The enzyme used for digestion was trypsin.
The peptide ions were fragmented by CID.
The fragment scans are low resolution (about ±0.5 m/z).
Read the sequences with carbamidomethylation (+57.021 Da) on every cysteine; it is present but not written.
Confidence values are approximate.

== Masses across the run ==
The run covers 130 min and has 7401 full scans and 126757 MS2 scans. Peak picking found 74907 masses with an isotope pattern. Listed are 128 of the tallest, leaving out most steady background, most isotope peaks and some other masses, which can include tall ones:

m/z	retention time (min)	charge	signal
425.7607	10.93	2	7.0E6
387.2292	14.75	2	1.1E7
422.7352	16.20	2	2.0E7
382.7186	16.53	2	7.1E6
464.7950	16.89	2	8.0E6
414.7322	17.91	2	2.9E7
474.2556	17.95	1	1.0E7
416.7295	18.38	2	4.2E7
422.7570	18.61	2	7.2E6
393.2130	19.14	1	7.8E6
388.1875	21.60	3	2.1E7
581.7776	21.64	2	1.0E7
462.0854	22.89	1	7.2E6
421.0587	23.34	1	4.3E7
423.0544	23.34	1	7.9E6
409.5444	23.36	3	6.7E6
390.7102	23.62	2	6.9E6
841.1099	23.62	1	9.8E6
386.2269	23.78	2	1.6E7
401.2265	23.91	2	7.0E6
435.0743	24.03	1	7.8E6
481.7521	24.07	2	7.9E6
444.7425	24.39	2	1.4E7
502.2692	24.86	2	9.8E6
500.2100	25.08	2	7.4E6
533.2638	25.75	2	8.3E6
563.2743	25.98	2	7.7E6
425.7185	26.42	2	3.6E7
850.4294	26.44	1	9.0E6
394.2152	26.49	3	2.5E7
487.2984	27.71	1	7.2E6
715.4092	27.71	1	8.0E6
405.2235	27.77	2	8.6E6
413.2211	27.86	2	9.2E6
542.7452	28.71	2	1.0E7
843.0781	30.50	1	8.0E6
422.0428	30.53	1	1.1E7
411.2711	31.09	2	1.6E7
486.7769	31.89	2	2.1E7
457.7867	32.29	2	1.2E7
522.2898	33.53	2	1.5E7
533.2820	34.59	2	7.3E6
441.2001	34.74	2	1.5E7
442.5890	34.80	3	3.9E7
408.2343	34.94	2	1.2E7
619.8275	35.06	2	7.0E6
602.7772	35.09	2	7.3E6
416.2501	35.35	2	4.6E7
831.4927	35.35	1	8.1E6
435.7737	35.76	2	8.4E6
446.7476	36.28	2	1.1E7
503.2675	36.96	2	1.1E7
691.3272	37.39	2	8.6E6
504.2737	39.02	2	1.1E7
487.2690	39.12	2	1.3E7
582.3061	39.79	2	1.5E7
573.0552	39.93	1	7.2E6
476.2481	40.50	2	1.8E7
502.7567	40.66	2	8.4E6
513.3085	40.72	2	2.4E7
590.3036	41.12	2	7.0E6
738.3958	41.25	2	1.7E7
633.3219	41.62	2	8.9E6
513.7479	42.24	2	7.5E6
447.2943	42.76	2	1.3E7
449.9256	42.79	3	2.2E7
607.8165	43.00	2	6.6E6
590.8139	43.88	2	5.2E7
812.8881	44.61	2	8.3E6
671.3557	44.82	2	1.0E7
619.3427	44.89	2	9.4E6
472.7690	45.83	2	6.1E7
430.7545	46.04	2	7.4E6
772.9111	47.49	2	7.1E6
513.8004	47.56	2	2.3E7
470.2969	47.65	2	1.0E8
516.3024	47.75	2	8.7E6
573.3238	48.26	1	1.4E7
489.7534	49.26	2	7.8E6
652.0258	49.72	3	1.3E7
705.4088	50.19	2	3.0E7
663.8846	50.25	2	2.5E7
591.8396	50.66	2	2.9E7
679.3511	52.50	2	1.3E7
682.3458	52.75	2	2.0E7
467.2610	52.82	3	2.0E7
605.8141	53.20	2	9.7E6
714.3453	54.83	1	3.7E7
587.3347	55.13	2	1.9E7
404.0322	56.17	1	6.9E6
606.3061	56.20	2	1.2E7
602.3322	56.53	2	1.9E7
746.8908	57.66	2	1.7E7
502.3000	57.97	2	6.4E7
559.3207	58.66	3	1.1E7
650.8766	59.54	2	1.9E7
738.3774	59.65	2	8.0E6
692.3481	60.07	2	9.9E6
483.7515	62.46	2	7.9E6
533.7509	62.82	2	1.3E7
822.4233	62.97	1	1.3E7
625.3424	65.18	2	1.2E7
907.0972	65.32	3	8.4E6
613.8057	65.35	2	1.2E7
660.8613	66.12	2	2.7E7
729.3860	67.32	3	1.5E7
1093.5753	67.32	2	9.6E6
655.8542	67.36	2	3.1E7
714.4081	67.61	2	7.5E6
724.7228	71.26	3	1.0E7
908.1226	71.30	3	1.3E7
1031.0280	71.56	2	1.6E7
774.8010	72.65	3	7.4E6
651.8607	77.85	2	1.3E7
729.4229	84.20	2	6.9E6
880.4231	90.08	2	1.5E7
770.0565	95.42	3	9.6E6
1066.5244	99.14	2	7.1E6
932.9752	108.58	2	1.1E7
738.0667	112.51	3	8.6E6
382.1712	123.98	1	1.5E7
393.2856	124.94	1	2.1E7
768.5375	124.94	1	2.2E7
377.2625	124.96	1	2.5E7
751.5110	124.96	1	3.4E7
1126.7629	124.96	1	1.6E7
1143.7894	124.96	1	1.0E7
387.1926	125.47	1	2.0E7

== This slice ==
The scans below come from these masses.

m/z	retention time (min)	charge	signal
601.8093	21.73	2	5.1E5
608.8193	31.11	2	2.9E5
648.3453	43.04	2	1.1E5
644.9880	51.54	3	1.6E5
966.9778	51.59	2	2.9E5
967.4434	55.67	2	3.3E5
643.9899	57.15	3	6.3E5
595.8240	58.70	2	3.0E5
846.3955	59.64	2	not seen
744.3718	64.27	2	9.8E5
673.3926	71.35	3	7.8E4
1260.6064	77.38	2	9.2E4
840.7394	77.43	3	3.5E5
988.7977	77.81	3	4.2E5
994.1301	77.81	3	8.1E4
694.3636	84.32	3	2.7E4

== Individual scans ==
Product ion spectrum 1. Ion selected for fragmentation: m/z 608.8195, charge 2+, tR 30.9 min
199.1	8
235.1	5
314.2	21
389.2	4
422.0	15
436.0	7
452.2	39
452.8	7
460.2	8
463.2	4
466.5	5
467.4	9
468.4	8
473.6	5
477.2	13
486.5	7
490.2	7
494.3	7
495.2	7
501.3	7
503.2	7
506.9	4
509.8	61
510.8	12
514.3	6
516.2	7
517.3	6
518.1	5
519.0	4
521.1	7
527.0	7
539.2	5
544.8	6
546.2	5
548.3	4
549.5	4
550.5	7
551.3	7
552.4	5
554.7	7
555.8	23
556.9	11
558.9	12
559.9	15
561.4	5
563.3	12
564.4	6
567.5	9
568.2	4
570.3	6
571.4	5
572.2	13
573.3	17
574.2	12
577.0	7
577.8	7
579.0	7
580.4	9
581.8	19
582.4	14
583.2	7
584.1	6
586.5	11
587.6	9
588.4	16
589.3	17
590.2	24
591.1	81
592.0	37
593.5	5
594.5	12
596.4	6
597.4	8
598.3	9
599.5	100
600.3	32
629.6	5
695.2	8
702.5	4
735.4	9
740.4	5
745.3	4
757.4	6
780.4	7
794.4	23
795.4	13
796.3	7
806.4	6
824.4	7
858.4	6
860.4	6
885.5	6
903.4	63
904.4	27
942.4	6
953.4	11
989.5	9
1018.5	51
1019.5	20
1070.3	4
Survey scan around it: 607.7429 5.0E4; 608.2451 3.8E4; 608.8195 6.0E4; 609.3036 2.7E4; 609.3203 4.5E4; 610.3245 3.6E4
First choice: VVDPAFQGAGQK (99%)
Identified fragments: [(199.1, "b2"), (314.2, "b3"), (452.2, "y9^2+"), (460.2, "y5"), (509.8, "y10^2+"), (588.4, "y6"), (599.5, "precursor-18^2+"), (735.4, "y7"), (740.4, "b7-17"), (757.4, "b7"), (806.4, "y8"), (903.4, "y9"), (904.4, "y9 iso1"), (942.4, "b10"), (1018.5, "y10"), (1019.5, "y10 iso1")]

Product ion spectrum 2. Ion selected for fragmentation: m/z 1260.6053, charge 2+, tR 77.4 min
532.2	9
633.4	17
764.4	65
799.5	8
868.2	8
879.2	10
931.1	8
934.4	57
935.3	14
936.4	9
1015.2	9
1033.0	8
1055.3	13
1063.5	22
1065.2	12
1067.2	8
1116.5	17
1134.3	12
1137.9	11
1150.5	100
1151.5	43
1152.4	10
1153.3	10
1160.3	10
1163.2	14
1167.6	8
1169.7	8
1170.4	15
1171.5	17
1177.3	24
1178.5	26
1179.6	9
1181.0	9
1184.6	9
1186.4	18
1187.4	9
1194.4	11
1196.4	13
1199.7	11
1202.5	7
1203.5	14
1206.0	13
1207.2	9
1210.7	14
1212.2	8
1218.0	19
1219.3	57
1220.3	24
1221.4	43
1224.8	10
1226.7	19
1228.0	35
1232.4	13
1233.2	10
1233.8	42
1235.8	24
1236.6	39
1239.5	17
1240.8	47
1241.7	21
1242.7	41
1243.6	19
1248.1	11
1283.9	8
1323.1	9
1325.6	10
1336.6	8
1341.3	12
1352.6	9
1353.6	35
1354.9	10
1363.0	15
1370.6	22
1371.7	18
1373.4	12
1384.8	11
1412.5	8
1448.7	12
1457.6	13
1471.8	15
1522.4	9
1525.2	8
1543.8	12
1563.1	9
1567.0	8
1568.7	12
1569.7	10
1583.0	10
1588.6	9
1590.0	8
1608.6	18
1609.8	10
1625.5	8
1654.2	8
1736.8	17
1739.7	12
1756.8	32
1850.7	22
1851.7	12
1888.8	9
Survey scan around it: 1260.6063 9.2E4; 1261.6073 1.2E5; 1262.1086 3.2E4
First choice: LSAVDALNQCNAISEGIMTDELR (98%)
Identified fragments: [(532.2, "y4"), (633.4, "y5"), (764.4, "y6"), (934.4, "y8"), (935.3, "y8 iso1"), (1055.3, "b10-17"), (1063.5, "y9"), (1150.5, "y10"), (1151.5, "y10 iso1"), (1186.4, "b11"), (1187.4, "b11 iso1"), (1239.5, "b12-18"), (1352.6, "b13-18"), (1353.6, "b13-17"), (1370.6, "b13"), (1371.7, "b13 iso1"), (1448.7, "y13"), (1457.6, "b14"), (1568.7, "b15-18"), (1608.6, "y14"), (1736.8, "y15"), (1756.8, "b17"), (1850.7, "y16"), (1851.7, "y16 iso1")]

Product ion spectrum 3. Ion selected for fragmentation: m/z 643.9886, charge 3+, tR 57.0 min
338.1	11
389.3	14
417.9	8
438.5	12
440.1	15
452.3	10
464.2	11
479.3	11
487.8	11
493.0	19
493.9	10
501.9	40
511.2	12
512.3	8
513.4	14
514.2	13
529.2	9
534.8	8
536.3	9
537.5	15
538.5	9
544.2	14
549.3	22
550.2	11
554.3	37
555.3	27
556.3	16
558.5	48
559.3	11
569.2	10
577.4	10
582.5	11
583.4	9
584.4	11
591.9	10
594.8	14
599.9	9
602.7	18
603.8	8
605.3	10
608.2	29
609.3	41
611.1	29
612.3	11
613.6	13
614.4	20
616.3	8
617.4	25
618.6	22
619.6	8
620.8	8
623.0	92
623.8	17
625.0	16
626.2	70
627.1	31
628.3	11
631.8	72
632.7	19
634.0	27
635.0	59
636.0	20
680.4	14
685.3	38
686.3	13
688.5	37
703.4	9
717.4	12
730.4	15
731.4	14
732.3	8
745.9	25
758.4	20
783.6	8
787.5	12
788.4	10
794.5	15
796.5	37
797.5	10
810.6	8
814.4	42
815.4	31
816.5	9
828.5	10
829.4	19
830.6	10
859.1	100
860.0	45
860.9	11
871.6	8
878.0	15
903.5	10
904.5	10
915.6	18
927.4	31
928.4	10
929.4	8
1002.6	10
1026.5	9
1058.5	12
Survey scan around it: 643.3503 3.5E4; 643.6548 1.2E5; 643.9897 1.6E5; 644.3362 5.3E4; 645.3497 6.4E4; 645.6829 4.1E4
First choice: unidentified

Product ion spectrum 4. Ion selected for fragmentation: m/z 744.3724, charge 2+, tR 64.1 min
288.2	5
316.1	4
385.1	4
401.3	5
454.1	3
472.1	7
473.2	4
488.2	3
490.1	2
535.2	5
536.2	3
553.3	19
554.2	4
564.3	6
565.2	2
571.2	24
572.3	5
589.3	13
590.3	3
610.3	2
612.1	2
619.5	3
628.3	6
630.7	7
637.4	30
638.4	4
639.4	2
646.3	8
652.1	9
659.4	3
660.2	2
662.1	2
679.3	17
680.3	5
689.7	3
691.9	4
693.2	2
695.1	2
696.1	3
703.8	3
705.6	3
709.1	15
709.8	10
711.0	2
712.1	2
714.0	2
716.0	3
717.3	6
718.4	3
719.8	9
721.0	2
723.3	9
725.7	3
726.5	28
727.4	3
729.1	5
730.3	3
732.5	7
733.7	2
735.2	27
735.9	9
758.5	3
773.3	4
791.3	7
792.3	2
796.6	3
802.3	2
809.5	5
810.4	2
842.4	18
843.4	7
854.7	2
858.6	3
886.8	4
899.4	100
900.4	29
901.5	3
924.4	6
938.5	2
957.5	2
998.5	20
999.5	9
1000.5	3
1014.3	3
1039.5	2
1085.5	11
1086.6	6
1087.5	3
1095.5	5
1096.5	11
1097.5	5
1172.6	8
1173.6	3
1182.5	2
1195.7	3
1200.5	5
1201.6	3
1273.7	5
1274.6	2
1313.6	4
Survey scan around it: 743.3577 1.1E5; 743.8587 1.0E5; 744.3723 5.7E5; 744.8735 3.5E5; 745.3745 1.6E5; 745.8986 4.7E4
First choice: DVTSSVGYDYILR (99%)
Identified fragments: [(316.1, "b3"), (385.1, "b4-18"), (401.3, "y3"), (472.1, "b5-18"), (490.1, "b5"), (564.3, "y4"), (565.2, "y4 iso1"), (571.2, "b6-18"), (572.3, "b6-18 iso1"), (589.3, "b6"), (590.3, "b6 iso1"), (637.4, "y11^2+"), (646.3, "b7"), (679.3, "y5"), (680.3, "y5 iso1"), (735.2, "precursor-18^2+"), (791.3, "b8-18"), (792.3, "b8-18 iso1"), (809.5, "b8"), (810.4, "b8 iso1"), (842.4, "y6"), (843.4, "y6 iso1"), (899.4, "y7"), (900.4, "y7 iso1"), (924.4, "b9"), (998.5, "y8"), (999.5, "y8 iso1"), (1085.5, "y9"), (1086.6, "y9 iso1"), (1172.6, "y10"), (1173.6, "y10 iso1"), (1182.5, "b11-18"), (1200.5, "b11"), (1201.6, "b11 iso1"), (1273.7, "y11"), (1274.6, "y11 iso1"), (1313.6, "b12")]

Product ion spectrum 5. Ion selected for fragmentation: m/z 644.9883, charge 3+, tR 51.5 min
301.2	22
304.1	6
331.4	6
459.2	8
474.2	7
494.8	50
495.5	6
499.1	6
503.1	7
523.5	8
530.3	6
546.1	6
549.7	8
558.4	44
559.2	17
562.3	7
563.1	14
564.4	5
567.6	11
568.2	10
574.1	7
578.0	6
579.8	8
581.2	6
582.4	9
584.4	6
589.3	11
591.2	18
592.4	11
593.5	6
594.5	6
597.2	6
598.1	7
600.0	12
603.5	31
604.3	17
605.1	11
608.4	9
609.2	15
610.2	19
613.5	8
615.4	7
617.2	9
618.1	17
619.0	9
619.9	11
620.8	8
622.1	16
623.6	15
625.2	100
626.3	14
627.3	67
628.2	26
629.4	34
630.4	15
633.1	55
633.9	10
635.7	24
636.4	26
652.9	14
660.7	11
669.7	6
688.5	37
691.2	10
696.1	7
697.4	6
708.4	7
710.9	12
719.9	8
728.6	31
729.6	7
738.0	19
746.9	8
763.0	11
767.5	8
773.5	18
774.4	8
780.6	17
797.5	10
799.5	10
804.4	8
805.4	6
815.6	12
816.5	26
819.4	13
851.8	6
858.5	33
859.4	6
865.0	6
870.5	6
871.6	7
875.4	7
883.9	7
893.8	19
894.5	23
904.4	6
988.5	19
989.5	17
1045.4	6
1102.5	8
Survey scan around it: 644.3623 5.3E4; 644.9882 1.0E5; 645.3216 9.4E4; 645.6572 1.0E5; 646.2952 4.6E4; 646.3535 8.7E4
First choice: GSSAAEDEQSTAAVAVQLAK (99%)
Identified fragments: [(331.4, "y3"), (558.4, "y5"), (603.5, "b13^2+"), (618.1, "b7"), (619.0, "b7 iso1"), (629.4, "y6"), (630.4, "y6 iso1"), (652.9, "b14^2+"), (688.5, "b15^2+"), (728.6, "y7"), (729.6, "y7 iso1"), (738.0, "b16^2+"), (780.6, "y15^2+"), (799.5, "y8"), (858.5, "b18^2+"), (870.5, "y9"), (875.4, "b9")]

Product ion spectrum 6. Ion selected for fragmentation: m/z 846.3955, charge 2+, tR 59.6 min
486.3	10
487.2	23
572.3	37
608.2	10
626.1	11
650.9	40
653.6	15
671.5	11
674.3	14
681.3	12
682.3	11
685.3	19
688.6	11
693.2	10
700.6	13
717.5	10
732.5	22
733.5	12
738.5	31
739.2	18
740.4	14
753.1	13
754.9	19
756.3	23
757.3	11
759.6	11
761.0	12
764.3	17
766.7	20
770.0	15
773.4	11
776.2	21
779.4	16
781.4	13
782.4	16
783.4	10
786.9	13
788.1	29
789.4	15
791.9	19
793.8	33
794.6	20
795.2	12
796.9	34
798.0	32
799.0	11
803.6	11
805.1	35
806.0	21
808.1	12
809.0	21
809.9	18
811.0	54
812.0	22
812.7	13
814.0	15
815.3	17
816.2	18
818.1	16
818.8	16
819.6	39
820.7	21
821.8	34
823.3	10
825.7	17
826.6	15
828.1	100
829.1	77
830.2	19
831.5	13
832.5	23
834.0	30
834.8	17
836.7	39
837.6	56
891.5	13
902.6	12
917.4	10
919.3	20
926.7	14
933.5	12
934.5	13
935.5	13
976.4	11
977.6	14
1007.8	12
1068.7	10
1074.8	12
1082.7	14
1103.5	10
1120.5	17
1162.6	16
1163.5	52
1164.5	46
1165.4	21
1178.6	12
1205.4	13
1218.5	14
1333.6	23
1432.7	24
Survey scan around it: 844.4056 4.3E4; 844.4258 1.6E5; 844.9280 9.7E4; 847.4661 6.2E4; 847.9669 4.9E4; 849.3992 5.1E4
First choice: CVVDNQGYAIYFSR (90%)
Identified fragments: [(572.3, "y4"), (685.3, "y5"), (756.3, "y6 or b7-17"), (773.4, "b7"), (837.6, "precursor-18^2+"), (919.3, "y7 or b8-17"), (976.4, "y8"), (1103.5, "b10-17"), (1120.5, "b10"), (1218.5, "y10"), (1333.6, "y11"), (1432.7, "y12")]

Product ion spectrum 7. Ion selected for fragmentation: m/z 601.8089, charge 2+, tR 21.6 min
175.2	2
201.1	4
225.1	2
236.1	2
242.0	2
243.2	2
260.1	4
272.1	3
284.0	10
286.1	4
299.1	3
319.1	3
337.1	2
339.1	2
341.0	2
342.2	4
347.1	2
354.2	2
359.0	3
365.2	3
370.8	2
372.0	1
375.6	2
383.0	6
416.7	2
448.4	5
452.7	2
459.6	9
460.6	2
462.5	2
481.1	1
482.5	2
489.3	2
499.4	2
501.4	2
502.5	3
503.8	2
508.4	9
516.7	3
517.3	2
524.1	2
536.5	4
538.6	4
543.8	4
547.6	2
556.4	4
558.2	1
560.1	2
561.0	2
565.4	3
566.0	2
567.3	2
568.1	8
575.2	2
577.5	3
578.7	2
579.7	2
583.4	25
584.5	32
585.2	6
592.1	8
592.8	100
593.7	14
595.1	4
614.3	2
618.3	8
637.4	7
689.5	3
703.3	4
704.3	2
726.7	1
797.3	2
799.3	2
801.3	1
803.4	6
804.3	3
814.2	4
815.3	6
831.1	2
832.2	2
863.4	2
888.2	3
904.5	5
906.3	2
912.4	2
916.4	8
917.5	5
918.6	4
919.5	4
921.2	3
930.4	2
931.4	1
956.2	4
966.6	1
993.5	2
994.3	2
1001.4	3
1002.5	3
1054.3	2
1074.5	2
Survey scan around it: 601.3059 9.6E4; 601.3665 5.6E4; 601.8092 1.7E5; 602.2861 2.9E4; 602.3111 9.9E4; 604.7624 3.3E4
First choice: QAVTNAENTVR (99%)
Identified fragments: [(299.1, "b3"), (383.0, "b4-17"), (567.3, "b6-18"), (568.1, "b6-17"), (585.2, "b6"), (592.8, "precursor-18^2+"), (618.3, "y5"), (689.5, "y6"), (803.4, "y7"), (804.3, "y7 iso1"), (904.5, "y8")]

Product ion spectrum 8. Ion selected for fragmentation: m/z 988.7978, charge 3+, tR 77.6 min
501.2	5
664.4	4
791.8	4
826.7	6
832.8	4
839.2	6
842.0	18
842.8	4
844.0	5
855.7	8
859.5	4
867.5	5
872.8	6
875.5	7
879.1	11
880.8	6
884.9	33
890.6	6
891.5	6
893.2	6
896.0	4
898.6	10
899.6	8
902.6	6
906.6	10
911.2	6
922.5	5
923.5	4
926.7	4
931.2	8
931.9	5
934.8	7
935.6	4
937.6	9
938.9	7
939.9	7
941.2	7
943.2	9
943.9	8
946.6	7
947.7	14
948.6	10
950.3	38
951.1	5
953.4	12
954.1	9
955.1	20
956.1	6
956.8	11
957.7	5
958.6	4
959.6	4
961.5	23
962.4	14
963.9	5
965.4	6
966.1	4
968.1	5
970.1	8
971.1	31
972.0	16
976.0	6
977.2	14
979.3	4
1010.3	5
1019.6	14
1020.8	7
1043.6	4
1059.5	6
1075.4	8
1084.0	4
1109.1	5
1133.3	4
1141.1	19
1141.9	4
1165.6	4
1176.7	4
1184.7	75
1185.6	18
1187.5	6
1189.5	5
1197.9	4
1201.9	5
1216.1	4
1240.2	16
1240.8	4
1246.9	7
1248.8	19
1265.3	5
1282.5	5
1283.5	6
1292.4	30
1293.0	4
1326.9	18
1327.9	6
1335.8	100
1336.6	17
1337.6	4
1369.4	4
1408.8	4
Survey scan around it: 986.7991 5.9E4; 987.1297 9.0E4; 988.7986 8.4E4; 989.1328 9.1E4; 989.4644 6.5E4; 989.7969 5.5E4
First choice: FFSSQSNEELISLDEYVESMKPEQK (99%)
Identified fragments: [(501.2, "y4"), (842.0, "y14^2+"), (884.9, "y23-18^3+"), (898.6, "y15^2+"), (955.1, "y16^2+"), (1019.6, "y17^2+"), (1075.4, "y9"), (1141.1, "y19^2+"), (1184.7, "y20^2+"), (1248.8, "y21^2+"), (1282.5, "b11"), (1292.4, "y22^2+"), (1335.8, "y23^2+")]

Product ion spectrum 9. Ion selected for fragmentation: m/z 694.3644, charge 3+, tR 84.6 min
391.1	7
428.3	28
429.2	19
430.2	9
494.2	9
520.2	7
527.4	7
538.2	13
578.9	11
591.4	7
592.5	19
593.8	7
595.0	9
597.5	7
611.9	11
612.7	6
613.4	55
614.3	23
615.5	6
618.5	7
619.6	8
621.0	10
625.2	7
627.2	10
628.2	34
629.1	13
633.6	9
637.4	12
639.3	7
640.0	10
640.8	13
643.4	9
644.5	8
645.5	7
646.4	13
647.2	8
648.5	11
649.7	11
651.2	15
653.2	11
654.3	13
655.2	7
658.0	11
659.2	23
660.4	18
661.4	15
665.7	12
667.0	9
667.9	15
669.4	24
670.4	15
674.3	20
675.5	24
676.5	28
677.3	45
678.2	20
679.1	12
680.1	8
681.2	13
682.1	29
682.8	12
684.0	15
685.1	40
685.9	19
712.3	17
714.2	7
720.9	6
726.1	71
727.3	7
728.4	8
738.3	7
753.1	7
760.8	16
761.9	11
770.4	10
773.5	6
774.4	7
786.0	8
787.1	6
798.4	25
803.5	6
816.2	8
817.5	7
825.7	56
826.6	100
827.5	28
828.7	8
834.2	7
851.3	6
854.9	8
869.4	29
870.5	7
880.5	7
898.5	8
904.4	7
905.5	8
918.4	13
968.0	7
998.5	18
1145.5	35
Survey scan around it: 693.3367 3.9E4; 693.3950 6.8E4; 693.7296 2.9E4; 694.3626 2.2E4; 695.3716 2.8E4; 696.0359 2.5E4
First choice: TTKPSLDLANDVLSMFTAR picked at isotope +1 (95%)
Identified fragments: [(428.3, "b4"), (494.2, "y4"), (520.2, "y9^2+"), (578.9, "b11^2+"), (625.2, "y5"), (628.2, "b12^2+ or b6"), (669.4, "y12^2+"), (685.1, "b13^2+"), (712.3, "y6"), (728.4, "b14^2+"), (825.7, "y7")]

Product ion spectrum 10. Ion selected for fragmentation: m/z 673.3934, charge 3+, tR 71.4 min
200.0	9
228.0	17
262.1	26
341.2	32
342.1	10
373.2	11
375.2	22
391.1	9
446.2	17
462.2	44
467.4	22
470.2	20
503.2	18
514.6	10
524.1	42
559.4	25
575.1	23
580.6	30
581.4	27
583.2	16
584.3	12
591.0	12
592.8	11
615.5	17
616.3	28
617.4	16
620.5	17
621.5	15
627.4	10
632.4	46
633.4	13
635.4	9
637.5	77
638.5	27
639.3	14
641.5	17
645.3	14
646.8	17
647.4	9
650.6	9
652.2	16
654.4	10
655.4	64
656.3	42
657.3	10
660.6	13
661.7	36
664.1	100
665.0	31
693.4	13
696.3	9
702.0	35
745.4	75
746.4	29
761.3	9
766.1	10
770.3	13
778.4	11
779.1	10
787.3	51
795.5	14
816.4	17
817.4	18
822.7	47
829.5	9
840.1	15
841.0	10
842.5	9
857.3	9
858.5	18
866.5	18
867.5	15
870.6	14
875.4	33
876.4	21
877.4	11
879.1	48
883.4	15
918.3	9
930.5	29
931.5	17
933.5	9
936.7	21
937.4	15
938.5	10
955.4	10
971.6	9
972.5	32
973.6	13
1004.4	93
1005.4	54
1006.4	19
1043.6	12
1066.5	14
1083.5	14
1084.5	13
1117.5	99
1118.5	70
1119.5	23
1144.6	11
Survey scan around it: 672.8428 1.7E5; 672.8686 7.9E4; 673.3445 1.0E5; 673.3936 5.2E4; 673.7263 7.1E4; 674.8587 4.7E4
First choice: VPRPVLAEAINIEGLALDK (99%)
Identified fragments: [(262.1, "y2"), (375.2, "y3"), (446.2, "y4"), (467.4, "b9^2+"), (524.1, "b10^2+"), (559.4, "y5"), (580.6, "b11^2+"), (616.3, "y6"), (637.5, "b12^2+"), (702.0, "b13^2+"), (745.4, "y7"), (746.4, "y7 iso1"), (787.3, "b15^2+"), (822.7, "b16^2+"), (858.5, "y8"), (879.1, "b17^2+"), (933.5, "b9"), (936.7, "b18^2+"), (972.5, "y9"), (973.6, "y9 iso1")]

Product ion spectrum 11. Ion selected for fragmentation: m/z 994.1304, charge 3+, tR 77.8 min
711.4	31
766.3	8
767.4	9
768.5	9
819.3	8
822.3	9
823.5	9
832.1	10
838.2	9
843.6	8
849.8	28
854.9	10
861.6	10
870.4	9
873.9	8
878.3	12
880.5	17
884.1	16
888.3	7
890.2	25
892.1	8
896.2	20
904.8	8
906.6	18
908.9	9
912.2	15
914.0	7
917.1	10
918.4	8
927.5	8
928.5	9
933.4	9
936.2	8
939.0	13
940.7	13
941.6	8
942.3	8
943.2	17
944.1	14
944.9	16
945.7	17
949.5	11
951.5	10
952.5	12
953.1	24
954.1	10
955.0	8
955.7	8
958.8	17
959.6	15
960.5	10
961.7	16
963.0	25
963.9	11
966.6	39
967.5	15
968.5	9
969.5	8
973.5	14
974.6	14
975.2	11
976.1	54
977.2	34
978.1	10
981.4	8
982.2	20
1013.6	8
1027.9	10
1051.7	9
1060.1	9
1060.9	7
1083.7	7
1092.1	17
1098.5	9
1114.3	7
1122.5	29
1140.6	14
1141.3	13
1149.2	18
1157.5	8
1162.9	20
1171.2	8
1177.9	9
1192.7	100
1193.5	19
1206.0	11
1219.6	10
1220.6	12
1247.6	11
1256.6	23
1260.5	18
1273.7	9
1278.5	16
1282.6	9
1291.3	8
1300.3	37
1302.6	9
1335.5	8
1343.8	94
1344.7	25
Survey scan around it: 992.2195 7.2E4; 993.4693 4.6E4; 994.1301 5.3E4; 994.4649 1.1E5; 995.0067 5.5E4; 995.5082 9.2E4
Compared with scan 8, this peptide measures about 16.00 Da heavier. The peaks in common include scan 8's b11. Shifted by that mass, divided by the ion's charge: scan 8's y15^2+ to 906.6, y16^2+ to 963.0, y19^2+ to 1149.2, y20^2+ to 1192.7, y21^2+ to 1256.6.
First choice: FFSSQSNEELISLDEYVESM(ox)KPEQK (90%)
Identified fragments: [(906.6, "y15^2+"), (927.5, "b8"), (963.0, "y16^2+"), (1092.1, "y18^2+"), (1149.2, "y19^2+"), (1192.7, "y20^2+"), (1256.6, "y21^2+"), (1282.6, "b11"), (1291.3, "y22-18^2+"), (1300.3, "y22^2+"), (1343.8, "y23^2+")]

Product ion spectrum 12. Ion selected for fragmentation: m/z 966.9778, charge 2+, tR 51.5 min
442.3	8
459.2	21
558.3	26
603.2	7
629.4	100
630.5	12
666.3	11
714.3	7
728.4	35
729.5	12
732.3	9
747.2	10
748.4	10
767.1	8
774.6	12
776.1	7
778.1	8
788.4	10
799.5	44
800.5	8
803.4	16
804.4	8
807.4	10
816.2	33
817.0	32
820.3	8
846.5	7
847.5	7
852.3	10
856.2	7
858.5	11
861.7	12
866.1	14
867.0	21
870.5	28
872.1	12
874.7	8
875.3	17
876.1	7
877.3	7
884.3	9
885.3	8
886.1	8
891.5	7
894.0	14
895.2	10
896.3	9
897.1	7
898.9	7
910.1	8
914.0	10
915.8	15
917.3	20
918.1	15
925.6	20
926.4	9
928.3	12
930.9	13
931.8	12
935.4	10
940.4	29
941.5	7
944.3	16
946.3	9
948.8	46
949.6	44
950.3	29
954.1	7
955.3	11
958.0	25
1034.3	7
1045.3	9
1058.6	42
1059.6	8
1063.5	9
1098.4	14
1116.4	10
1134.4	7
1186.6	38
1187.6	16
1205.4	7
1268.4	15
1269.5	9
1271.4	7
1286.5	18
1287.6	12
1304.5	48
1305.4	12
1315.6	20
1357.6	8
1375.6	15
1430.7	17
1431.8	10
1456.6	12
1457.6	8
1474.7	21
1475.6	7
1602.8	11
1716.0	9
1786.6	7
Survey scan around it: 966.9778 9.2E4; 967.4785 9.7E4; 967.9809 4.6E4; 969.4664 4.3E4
The same neutral mass as scan 5, at another charge and at about the same time. Shared peaks include scan 5's b9, y5, y6, y7, y8 and y9.
First choice: GSSAAEDEQSTAAVAVQLAK (99%)
Identified fragments: [(459.2, "y4"), (558.3, "y5"), (629.4, "y6"), (630.5, "y6 iso1"), (728.4, "y7"), (729.5, "y7 iso1"), (747.2, "b8"), (799.5, "y8"), (800.5, "y8 iso1"), (816.2, "y16^2+"), (870.5, "y9"), (875.3, "b9"), (944.3, "b10-18"), (958.0, "precursor-18^2+"), (1045.3, "b11-18"), (1058.6, "y11"), (1059.6, "y11 iso1"), (1063.5, "b11"), (1116.4, "b12-18"), (1134.4, "b12"), (1186.6, "y12"), (1187.6, "y12 iso1"), (1205.4, "b13"), (1286.5, "b14-18"), (1287.6, "b14-18 iso1"), (1304.5, "b14"), (1305.4, "b14 iso1"), (1315.6, "y13"), (1357.6, "b15-18"), (1375.6, "b15"), (1430.7, "y14"), (1431.8, "y14 iso1"), (1456.6, "b16-18"), (1474.7, "b16"), (1475.6, "b16 iso1"), (1602.8, "b17")]

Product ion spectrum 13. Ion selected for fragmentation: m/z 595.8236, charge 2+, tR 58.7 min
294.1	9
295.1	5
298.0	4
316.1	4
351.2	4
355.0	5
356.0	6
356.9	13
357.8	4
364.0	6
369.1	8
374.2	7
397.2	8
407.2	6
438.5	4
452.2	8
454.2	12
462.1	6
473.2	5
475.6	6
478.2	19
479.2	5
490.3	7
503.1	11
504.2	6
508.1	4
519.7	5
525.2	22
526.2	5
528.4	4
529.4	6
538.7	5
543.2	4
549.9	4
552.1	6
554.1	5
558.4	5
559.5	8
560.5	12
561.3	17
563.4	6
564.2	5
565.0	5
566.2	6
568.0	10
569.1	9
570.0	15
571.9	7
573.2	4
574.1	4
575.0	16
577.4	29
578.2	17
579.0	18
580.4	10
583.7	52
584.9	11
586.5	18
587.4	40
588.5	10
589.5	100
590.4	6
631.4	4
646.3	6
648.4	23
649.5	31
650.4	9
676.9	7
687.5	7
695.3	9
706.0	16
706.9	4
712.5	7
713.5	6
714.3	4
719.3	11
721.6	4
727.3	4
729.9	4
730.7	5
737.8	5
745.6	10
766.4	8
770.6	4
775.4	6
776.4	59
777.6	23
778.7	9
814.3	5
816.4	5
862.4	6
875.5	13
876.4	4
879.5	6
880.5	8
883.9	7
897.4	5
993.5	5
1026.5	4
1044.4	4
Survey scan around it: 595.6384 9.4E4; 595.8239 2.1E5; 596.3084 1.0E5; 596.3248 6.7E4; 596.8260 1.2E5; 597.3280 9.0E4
First choice: EGEVGAAVALFK (99%)
Identified fragments: [(294.1, "y2"), (298.0, "b3-18"), (316.1, "b3"), (397.2, "b4-18"), (407.2, "y3"), (454.2, "b5-18"), (478.2, "y4"), (479.2, "y4 iso1"), (525.2, "b6-18"), (526.2, "b6-18 iso1"), (543.2, "b6"), (577.4, "y5"), (648.4, "y6"), (695.3, "b8-18"), (719.3, "y7"), (766.4, "b9-18"), (776.4, "y8"), (777.6, "y8 iso1"), (875.5, "y9"), (876.4, "y9 iso1"), (879.5, "b10-18"), (897.4, "b10"), (1026.5, "b11-18")]

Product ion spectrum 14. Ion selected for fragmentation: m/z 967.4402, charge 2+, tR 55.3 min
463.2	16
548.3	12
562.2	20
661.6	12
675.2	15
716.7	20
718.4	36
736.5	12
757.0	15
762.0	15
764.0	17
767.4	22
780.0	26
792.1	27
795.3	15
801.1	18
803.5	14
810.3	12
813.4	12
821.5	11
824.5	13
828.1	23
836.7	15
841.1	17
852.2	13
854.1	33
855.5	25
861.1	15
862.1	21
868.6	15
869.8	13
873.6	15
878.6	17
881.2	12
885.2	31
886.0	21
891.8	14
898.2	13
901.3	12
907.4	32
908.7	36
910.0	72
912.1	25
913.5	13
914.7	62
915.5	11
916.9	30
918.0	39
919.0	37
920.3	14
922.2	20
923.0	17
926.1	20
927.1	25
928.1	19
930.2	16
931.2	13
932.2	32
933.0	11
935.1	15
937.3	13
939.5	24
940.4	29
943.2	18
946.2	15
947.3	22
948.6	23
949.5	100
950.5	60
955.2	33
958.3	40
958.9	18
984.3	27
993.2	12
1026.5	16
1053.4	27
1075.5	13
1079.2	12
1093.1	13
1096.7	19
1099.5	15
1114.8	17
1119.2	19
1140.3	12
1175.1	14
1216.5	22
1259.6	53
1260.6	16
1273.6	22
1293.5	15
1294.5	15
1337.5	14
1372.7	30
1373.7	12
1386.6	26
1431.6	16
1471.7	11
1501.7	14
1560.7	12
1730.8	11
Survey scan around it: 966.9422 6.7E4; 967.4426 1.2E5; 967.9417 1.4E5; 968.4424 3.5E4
First choice: FWEVICDEHGIDQTGK (99%)
Identified fragments: [(463.2, "b3"), (548.3, "y5"), (562.2, "b4"), (661.6, "y6"), (675.2, "b5"), (718.4, "y7"), (736.5, "y13^2+"), (801.1, "y14^2+"), (855.5, "y8"), (958.3, "precursor-18^2+"), (1099.5, "y10"), (1216.5, "b9"), (1259.6, "y11"), (1260.6, "y11 iso1"), (1273.6, "b10"), (1372.7, "y12"), (1373.7, "y12 iso1"), (1386.6, "b11"), (1471.7, "y13"), (1501.7, "b12"), (1730.8, "b14")]

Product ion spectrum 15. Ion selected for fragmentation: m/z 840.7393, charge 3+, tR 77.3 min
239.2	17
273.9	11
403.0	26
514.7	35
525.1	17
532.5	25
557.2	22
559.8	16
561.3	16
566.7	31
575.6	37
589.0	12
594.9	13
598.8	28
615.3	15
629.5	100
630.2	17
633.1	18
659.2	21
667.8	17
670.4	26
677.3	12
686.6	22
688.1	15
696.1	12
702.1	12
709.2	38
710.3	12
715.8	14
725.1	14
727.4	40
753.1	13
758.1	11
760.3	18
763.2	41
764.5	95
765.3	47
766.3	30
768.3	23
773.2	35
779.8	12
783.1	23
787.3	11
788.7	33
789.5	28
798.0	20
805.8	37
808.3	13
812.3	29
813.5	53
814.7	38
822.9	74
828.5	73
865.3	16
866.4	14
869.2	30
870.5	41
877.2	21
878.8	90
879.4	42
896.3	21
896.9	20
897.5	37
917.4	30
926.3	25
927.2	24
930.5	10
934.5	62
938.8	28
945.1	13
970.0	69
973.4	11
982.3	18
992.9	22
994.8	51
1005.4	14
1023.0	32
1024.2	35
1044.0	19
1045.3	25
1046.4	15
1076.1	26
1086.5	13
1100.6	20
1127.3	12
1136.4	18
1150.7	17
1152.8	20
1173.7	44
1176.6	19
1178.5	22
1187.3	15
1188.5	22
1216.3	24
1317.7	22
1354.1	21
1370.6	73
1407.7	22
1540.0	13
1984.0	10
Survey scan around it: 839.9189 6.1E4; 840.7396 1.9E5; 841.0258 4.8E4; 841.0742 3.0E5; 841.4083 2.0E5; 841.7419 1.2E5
The same neutral mass as scan 2, at another charge and at about the same time. Shared peaks include that scan's b13, y5, y6, y8 and y10.
First choice: LSAVDALNQCNAISEGIMTDELR (99%)
Identified fragments: [(532.5, "y9^2+ or y4"), (557.2, "b6"), (615.3, "y5-18"), (629.5, "b12^2+"), (633.1, "y5"), (667.8, "y12^2+"), (670.4, "b7"), (725.1, "y13^2+"), (764.5, "y6"), (765.3, "y6 iso1"), (813.5, "b16-18^2+"), (822.9, "b16^2+"), (869.2, "y15^2+"), (877.2, "y7"), (878.8, "b17^2+"), (926.3, "y16^2+"), (934.5, "y8"), (982.3, "y17^2+"), (994.8, "b19^2+"), (1150.7, "y10"), (1173.7, "b22^2+"), (1317.7, "y12-17"), (1370.6, "b13")]

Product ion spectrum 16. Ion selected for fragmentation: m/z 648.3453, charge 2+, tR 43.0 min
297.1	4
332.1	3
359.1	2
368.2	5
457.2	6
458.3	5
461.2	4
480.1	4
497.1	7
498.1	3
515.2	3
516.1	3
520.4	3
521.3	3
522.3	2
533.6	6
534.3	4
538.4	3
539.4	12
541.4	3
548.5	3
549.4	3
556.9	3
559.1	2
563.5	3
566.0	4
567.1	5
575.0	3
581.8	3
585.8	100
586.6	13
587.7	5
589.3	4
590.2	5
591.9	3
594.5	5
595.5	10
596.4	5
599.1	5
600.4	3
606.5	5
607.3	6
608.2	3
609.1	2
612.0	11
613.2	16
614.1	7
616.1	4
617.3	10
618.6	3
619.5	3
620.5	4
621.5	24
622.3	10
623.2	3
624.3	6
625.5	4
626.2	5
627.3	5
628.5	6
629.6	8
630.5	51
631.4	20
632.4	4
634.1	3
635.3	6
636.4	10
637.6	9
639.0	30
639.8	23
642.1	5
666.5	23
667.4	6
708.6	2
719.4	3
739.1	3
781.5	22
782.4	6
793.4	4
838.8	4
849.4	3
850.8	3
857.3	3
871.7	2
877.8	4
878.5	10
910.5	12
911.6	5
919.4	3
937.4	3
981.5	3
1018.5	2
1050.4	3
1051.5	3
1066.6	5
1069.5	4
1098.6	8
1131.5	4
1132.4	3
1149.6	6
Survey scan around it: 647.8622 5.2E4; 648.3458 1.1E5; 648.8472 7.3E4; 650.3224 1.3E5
First choice: EANAEDPPLLVK (99%)
Identified fragments: [(297.1, "b3-18"), (368.2, "b4-18"), (497.1, "b5-18"), (515.2, "b5"), (539.4, "y10-18^2+"), (613.2, "b6-17"), (614.1, "b6-17 iso1"), (630.5, "b6"), (631.4, "b6 iso1"), (666.5, "y6"), (667.4, "y6 iso1"), (781.5, "y7"), (782.4, "y7 iso1"), (910.5, "y8"), (911.6, "y8 iso1"), (919.4, "b9-18"), (937.4, "b9"), (1131.5, "b11-18"), (1132.4, "b11-18 iso1")]

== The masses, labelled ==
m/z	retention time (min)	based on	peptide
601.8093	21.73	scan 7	QAVTNAENTVR
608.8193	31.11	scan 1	VVDPAFQGAGQK
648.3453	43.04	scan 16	EANAEDPPLLVK
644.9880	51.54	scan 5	GSSAAEDEQSTAAVAVQLAK
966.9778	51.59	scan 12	GSSAAEDEQSTAAVAVQLAK
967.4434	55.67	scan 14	FWEVICDEHGIDQTGK
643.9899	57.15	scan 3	not assigned
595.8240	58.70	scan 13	EGEVGAAVALFK
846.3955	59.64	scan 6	CVVDNQGYAIYFSR
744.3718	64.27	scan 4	DVTSSVGYDYILR
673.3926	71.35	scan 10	VPRPVLAEAINIEGLALDK
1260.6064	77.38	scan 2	LSAVDALNQCNAISEGIMTDELR
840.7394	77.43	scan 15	LSAVDALNQCNAISEGIMTDELR
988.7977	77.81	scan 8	FFSSQSNEELISLDEYVESMKPEQK
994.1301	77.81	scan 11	FFSSQSNEELISLDEYVESM(ox)KPEQK
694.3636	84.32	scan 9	TTKPSLDLANDVLSMFTAR picked at isotope +1